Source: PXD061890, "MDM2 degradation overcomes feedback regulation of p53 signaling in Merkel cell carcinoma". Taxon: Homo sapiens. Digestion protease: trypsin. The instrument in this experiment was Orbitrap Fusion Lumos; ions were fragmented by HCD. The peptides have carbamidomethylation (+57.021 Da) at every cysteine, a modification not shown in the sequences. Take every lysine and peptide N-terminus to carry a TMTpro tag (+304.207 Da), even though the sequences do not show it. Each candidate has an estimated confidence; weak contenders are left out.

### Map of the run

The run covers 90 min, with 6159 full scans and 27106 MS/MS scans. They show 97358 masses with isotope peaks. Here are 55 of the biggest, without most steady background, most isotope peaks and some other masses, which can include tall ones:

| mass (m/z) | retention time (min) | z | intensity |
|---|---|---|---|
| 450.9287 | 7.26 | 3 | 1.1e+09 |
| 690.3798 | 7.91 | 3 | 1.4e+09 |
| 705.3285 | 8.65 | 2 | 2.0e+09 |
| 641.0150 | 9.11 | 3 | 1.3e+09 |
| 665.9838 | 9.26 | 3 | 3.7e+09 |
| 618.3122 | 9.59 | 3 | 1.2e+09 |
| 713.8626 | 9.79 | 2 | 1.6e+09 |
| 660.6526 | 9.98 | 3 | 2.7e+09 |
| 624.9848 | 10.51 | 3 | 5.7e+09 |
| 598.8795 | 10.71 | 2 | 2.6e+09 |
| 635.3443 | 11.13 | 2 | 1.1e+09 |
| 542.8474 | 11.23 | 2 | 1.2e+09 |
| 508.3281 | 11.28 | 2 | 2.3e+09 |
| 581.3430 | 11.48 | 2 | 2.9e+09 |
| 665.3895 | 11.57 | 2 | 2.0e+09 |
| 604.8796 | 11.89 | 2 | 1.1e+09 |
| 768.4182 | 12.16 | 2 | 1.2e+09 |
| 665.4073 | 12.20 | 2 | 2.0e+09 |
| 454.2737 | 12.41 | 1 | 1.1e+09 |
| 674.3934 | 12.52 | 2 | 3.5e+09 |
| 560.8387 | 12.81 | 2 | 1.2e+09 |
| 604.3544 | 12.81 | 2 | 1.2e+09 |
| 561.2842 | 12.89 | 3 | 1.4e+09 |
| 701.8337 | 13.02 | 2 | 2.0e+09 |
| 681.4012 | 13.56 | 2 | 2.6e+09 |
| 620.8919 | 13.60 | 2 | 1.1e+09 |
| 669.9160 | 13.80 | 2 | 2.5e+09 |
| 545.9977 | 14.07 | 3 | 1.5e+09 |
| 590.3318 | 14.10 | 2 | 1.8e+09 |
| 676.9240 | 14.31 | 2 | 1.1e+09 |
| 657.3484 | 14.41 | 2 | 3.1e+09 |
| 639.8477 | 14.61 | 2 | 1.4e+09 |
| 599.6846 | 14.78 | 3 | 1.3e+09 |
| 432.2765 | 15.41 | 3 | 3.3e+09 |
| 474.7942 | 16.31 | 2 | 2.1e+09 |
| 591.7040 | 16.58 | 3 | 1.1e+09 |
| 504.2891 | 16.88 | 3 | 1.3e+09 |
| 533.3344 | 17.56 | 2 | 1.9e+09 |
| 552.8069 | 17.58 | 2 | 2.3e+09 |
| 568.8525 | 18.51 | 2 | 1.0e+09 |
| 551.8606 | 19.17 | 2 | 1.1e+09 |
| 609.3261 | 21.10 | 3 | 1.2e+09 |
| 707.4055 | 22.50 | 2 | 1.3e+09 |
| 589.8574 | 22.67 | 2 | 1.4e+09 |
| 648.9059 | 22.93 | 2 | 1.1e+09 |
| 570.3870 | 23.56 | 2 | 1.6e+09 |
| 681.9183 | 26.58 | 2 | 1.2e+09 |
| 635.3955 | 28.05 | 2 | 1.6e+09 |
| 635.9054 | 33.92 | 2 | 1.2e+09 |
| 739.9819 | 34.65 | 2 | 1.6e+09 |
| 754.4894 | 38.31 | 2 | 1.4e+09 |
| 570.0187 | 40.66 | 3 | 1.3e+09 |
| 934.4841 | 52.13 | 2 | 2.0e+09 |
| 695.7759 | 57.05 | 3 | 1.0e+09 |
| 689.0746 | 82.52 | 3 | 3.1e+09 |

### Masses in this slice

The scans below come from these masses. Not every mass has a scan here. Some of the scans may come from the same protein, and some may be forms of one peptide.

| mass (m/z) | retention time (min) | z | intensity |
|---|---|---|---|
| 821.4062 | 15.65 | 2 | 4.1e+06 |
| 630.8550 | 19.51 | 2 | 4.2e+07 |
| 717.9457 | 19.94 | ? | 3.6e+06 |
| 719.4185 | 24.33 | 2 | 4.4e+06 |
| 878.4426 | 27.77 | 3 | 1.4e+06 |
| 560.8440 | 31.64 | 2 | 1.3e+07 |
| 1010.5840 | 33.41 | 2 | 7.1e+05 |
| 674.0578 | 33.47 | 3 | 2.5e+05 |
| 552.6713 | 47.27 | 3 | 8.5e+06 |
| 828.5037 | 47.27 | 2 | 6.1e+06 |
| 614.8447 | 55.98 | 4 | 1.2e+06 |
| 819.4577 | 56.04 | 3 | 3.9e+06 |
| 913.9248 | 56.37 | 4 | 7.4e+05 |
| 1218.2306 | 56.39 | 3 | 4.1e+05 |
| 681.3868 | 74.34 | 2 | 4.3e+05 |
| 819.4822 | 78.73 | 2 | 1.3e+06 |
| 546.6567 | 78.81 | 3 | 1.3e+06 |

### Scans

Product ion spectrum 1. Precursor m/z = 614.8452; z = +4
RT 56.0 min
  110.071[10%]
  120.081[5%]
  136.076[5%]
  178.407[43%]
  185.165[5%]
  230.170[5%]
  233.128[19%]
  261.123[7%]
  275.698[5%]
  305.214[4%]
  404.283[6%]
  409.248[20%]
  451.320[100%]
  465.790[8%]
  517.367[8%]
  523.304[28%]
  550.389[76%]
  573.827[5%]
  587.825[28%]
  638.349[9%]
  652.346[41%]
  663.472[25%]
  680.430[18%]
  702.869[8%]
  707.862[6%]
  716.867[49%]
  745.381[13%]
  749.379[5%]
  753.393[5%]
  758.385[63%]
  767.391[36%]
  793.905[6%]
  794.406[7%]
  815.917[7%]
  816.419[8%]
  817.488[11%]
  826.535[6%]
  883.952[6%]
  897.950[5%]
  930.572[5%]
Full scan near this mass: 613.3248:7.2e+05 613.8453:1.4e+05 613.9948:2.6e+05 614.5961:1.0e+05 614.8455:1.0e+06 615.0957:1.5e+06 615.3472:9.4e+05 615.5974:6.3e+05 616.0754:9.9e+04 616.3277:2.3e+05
Assignments:
ion	m/z
y(1)	451.320
y(2)	550.389
y(2)^2	275.698
y(3)	663.472
y(4)	826.535
b(1)	404.283
b(2)	517.367
b(3)	680.430
b(4)	817.488
b(4)^2	409.248
b(5)	930.572
b(5)^2	465.790
b(6)^2	523.304
b(7)^2	587.825
b(8)^2	652.346
b(9)^2	716.867
b(10)^2	767.391
b(11)^2	815.917
b(9)-H2O^2	707.862
b(10)-H2O^2	758.385
int. PY-CO	233.128
int. PY	261.123
H immonium	110.071
Y immonium	136.076
whole tag	305.214
b(11)^2 iso1	816.419
Top candidate: VIYHLDEEETPYLVK [confident, 99%]

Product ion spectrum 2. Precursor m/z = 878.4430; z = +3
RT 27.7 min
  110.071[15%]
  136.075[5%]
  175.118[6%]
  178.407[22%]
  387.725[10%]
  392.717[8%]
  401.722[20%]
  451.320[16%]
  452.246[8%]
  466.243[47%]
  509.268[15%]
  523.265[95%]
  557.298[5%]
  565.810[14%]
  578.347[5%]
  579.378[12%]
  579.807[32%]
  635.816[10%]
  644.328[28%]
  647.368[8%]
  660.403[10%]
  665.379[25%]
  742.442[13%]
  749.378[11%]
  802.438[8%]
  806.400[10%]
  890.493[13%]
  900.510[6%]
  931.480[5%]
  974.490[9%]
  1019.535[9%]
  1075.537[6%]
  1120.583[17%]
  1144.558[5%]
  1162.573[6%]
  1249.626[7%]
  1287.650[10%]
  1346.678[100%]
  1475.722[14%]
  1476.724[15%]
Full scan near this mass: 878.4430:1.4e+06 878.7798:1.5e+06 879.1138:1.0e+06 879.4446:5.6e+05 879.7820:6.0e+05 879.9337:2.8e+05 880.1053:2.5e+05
Assignments:
ion	m/z
y(1)	175.118
y(6)	660.403
y(8)	890.493
y(9)	1019.535
y(10)	1120.583
y(11)	1249.626
y(12)	1346.678
y(13)	1475.722
b(3)	578.347
b(4)	665.379
b(5)	802.438
b(5)^2	401.722
b(6)	931.480
b(6)^2	466.243
b(7)^2	523.265
b(8)^2	579.807
b(9)	1287.650
b(9)^2	644.328
b(4)-H2O	647.368
b(5)-H2O^2	392.717
b(9)-NH3^2	635.816
H immonium	110.071
y(13) iso1	1476.724
Top candidate: VSSSHENLEPETETESVVSLR [confident, 99%]

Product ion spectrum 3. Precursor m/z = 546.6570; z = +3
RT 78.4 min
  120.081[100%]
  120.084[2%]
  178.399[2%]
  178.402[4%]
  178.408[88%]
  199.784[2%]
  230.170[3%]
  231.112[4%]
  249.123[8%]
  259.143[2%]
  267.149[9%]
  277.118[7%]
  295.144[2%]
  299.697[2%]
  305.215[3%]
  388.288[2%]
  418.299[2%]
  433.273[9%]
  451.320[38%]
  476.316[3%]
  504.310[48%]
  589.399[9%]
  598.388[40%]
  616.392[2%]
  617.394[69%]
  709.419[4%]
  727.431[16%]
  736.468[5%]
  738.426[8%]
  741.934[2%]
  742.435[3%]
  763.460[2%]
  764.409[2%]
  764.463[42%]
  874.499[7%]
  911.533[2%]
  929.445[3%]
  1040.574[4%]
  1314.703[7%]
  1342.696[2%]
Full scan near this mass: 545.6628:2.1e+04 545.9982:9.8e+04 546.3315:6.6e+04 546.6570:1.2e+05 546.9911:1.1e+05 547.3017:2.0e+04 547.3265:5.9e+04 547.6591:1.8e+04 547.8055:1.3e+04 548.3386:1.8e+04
Assignments:
ion	m/z
y(1)	451.320
y(2)	598.388
y(2)^2	299.697
y(3)	727.431
y(4)	874.499
b(2)	433.273
b(3)	504.310
b(4)	617.394
b(5)	764.463
b(6)	911.533
b(7)	1040.574
y(3)-H2O	709.419
a(3)	476.316
a(4)	589.399
a(5)	736.468
int. FE-CO	249.123
int. FF-CO	267.149
int. FE	277.118
int. FF	295.144
F immonium	120.081
whole tag	305.215
Top candidate: GAAIFFEFK [confident, 99%]

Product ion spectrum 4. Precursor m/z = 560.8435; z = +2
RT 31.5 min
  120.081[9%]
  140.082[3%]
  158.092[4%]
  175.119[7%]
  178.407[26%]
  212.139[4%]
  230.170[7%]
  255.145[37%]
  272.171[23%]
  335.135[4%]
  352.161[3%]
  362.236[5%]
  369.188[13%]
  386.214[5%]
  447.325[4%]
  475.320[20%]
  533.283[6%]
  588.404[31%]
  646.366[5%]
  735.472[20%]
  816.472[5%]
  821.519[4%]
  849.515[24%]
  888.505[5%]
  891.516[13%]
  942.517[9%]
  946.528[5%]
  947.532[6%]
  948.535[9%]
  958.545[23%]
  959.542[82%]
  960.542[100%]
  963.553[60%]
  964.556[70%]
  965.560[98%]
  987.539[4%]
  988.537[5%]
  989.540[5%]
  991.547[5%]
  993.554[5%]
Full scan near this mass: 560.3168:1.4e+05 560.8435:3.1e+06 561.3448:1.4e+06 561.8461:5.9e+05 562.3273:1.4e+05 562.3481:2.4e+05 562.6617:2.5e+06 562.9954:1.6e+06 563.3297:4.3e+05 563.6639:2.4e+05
Assignments:
ion	m/z
y(1)	175.119
y(2)	272.171
y(3)	386.214
y(4)	533.283
y(5)	646.366
b(1)	362.236
b(2)	475.320
b(3)	588.404
b(4)	735.472
b(5)	849.515
y(1)-NH3	158.092
y(2)-NH3	255.145
y(3)-NH3	369.188
a(2)	447.325
a(5)	821.519
F immonium	120.081
Top candidate: GLIFNPR [confident, 99%]

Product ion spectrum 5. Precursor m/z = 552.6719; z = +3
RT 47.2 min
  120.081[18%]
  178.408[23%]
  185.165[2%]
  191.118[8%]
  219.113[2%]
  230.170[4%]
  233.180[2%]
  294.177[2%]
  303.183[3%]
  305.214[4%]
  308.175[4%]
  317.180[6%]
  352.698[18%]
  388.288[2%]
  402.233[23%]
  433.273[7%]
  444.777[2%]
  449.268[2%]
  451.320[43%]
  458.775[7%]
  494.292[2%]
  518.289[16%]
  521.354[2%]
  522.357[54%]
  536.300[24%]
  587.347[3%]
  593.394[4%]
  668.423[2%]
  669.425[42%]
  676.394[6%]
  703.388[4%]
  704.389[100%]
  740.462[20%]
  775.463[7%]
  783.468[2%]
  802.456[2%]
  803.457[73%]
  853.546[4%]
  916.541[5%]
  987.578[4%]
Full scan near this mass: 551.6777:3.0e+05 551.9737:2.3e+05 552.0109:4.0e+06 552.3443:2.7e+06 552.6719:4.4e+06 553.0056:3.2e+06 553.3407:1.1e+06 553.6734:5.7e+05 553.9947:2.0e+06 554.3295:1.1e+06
Assignments:
ion	m/z
y(1)	451.320
y(2)	522.357
y(3)	669.425
y(4)	740.462
y(5)	853.546
b(2)	449.268
b(3)	536.300
b(5)	704.389
b(6)	803.457
b(7)	916.541
b(8)	987.578
b(3)-H2O	518.289
a(5)	676.394
a(6)	775.463
int. AF-CO	191.118
int. AF	219.113
F immonium	120.081
whole tag	305.214
Top candidate: SGSPAVLAFAK [confident, 99%]

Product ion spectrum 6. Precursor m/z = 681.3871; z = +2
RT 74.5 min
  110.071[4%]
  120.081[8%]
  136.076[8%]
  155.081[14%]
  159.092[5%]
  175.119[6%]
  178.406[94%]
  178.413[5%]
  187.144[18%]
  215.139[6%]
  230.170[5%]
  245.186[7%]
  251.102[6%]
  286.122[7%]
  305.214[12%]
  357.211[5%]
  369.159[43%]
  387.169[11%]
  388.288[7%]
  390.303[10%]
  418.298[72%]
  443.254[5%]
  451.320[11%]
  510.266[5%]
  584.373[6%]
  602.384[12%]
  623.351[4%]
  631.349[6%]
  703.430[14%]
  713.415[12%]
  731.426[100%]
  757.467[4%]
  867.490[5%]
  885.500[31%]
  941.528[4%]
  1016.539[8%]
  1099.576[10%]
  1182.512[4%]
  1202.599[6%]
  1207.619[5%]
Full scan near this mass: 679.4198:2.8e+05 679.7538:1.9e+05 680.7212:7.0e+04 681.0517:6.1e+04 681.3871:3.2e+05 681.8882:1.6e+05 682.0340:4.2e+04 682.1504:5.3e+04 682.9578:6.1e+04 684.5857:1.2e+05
Assignments:
ion	m/z
y(2)	245.186
y(6)	631.349
b(1)	418.298
b(3)	602.384
b(4)	731.426
b(6)	885.500
b(7)	1016.539
b(3)-H2O	584.373
b(4)-H2O	713.415
b(6)-H2O	867.490
b(8)-H2O	1099.576
a(1)	390.303
a(4)	703.430
int. PG	155.081
int. TL-CO	187.144
int. TL	215.139
int. PGM	286.122
int. PGMT	387.169
whole tag	305.214
Top candidate: LPSEPGMTLL [confident, 99%]

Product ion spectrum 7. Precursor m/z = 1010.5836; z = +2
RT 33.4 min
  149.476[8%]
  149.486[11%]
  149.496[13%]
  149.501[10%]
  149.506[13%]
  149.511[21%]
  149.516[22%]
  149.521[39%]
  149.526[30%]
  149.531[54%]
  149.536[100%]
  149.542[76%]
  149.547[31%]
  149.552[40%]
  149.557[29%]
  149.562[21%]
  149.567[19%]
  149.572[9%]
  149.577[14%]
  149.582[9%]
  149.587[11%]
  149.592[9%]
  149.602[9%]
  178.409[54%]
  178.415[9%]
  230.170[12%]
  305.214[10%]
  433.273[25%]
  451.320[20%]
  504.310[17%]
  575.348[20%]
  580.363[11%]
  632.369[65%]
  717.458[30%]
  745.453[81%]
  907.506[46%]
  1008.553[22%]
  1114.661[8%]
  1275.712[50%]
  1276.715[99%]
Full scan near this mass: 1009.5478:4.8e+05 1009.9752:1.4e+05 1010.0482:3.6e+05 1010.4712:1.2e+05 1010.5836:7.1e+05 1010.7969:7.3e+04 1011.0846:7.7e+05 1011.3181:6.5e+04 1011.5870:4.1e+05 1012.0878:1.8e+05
Assignments:
ion	m/z
y(1)	451.320
y(2)	580.363
y(5)	907.506
y(6)	1008.553
y(9)	1275.712
b(1)	433.273
b(2)	504.310
b(3)	575.348
b(4)	632.369
b(5)	745.453
a(5)	717.458
whole tag	305.214
Top candidate: QAAGIPGITPTEEK [confident, 99%]

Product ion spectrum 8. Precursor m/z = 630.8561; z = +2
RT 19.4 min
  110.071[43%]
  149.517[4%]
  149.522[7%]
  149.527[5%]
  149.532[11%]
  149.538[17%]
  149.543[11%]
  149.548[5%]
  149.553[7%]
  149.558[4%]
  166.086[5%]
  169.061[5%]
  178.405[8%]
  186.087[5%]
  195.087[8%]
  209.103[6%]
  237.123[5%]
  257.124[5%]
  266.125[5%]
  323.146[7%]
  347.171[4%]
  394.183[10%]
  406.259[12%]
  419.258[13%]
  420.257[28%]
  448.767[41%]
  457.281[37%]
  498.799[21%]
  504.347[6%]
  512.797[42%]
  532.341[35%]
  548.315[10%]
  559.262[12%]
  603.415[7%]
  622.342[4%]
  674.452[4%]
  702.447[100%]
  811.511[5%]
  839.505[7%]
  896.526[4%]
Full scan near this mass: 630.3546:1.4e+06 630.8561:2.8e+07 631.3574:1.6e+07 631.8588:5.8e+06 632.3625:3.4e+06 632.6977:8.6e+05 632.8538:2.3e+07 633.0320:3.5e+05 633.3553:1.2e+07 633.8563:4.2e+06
Assignments:
ion	m/z
y(1)	166.086
y(2)	237.123
y(5)	559.262
b(1)	419.258
b(2)	532.341
b(4)	702.447
b(5)	839.505
b(5)^2	420.257
b(6)	896.526
b(6)^2	448.767
b(7)^2	512.797
b(8)^2	548.315
y(3)-H2O	347.171
a(2)	504.347
a(3)	603.415
a(4)	674.452
a(5)	811.511
parent-NH3^2	622.342
int. GQ	186.087
int. HG	195.087
int. AH	209.103
int. GQA	257.124
int. AHG	266.125
int. HGQ	323.146
int. AHGQ	394.183
H immonium	110.071
Top candidate: NLVAHGQAF [confident, 99%]

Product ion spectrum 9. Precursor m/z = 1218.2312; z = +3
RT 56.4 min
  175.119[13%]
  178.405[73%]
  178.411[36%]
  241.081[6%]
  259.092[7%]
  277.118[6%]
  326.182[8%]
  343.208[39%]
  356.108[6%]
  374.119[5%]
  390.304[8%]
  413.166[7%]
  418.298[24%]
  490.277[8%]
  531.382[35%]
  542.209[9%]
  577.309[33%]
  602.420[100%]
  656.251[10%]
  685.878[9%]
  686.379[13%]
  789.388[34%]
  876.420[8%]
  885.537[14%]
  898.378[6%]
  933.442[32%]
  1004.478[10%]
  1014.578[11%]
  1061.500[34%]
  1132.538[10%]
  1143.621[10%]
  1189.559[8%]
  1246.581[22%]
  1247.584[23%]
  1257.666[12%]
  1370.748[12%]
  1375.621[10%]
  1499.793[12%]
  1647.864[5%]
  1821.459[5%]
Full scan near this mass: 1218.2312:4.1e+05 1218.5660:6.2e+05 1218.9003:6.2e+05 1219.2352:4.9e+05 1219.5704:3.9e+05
Assignments:
ion	m/z
y(1)	175.119
y(3)	343.208
y(4)	490.277
y(5)	577.309
y(7)	789.388
y(8)	876.420
y(9)	933.442
y(10)	1004.478
y(11)	1061.500
y(12)	1132.538
y(13)	1189.559
y(14)	1246.581
y(15)	1375.621
b(1)	418.298
b(2)	531.382
b(3)	602.420
b(6)	885.537
b(7)	1014.578
b(8)	1143.621
b(9)	1257.666
b(10)	1370.748
b(11)	1499.793
y(3)-NH3	326.182
a(1)	390.304
int. EE-H2O	241.081
int. EE	259.092
int. EF	277.118
int. EED-H2O	356.108
int. EED	374.119
int. PGEE	413.166
int. PGEEE	542.209
int. PGEEEN	656.251
y(14) iso1	1247.584
Top candidate: ILAPGEEENLEFEEDEEEGGAGAGSPDSFPAR [confident, 99%]

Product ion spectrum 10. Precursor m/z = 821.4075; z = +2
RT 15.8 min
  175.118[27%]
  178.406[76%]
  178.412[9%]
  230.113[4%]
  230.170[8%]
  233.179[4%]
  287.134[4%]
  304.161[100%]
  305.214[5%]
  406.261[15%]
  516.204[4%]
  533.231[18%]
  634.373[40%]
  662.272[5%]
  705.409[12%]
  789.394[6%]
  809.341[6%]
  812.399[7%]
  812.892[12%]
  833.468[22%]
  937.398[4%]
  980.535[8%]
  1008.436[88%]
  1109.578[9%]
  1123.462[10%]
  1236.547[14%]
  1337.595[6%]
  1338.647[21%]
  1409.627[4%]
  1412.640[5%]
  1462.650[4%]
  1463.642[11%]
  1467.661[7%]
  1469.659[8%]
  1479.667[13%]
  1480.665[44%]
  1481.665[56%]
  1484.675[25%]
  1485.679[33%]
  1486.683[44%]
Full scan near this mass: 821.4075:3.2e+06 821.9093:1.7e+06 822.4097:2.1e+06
Assignments:
ion	m/z
y(1)	175.118
y(2)	304.161
y(4)	533.231
y(5)	662.272
y(6)	809.341
y(7)	937.398
y(8)	1008.436
y(9)	1123.462
y(10)	1236.547
b(1)	406.261
b(3)	634.373
b(4)	705.409
b(5)	833.468
b(6)	980.535
b(7)	1109.578
b(9)	1338.647
y(2)-NH3	287.134
y(4)-NH3	516.204
parent-H2O^2	812.399
parent-NH3^2	812.892
whole tag	305.214
Top candidate: TLDAQFENDER [confident, 99%]

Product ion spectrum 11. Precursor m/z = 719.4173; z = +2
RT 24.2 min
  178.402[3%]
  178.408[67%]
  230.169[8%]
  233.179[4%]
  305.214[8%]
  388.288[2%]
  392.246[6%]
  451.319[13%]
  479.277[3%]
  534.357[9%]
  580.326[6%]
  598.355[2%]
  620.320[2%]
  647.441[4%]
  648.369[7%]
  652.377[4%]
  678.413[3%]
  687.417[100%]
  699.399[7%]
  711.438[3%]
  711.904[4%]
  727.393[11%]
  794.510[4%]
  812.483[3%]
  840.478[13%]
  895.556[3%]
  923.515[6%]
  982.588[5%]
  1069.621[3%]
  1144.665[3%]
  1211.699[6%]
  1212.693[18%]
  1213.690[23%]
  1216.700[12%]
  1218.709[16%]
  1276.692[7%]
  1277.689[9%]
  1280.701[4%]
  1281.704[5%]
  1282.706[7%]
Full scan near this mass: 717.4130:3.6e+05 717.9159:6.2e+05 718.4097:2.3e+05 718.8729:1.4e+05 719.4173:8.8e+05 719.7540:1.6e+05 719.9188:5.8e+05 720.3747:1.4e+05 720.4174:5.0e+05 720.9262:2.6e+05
Assignments:
ion	m/z
y(1)	451.319
y(2)	598.355
y(3)	711.438
b(1)	392.246
b(2)	479.277
b(3)	580.326
b(4)	727.393
b(5)	840.478
y(2)-CH4SO	534.357
y(3)-CH4SO	647.441
y(4)-CH4SO	794.510
y(5)-CH4SO	895.556
y(6)-CH4SO	982.588
b(6)-CH4SO	923.515
a(4)	699.399
a(5)	812.483
parent-CH4SO^2	687.417
whole tag	305.214
Top candidate: SSTFLM(ox)K [fairly confident, 90%]

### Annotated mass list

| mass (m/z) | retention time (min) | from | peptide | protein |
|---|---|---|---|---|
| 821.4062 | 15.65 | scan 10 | TLDAQFENDER | TERF1 |
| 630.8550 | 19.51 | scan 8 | NLVAHGQAF | ARMC6 |
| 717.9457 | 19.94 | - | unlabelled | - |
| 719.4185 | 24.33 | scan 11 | SSTFLM(ox)K | TERF1 |
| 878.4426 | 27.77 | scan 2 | VSSSHENLEPETETESVVSLR | DVL2 |
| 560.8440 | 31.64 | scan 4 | GLIFNPR | WASHC5 |
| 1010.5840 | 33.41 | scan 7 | QAAGIPGITPTEEK | CYP20A1 |
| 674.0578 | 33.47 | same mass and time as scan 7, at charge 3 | QAAGIPGITPTEEK | CYP20A1 |
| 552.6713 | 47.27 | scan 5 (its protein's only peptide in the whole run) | SGSPAVLAFAK | NUP210 (rests on one peptide) |
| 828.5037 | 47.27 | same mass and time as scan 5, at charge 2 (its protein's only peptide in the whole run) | SGSPAVLAFAK | NUP210 (rests on one peptide) |
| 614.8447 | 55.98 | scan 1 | VIYHLDEEETPYLVK | DVL2 |
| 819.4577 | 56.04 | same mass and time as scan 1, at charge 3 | VIYHLDEEETPYLVK | DVL2 |
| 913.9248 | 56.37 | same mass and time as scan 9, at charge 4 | ILAPGEEENLEFEEDEEEGGAGAGSPDSFPAR | AIDA |
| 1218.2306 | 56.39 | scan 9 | ILAPGEEENLEFEEDEEEGGAGAGSPDSFPAR | AIDA |
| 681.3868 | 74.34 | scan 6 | LPSEPGMTLL | AIDA |
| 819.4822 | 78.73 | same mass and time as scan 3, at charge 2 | GAAIFFEFK | AIDA |
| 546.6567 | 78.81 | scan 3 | GAAIFFEFK | AIDA |

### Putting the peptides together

- Scans 1 and 2: 2 peptides of Segment polarity protein dishevelled homolog DVL-2 (DVL2, O14641). These scans cover residues 16-30 and 140-160 of its 736 residues.
- Scans 3, 6 and 9: 3 peptides of Axin interactor, dorsalization-associated protein (AIDA, Q96BJ3). These scans cover residues 120-151, 160-169 and 236-244 of its 306 residues.
- Scans 10 and 11: 2 peptides of Telomeric repeat-binding factor 1 (TERF1, P54274). These scans cover residues 137-147 and 252-258 of its 439 residues.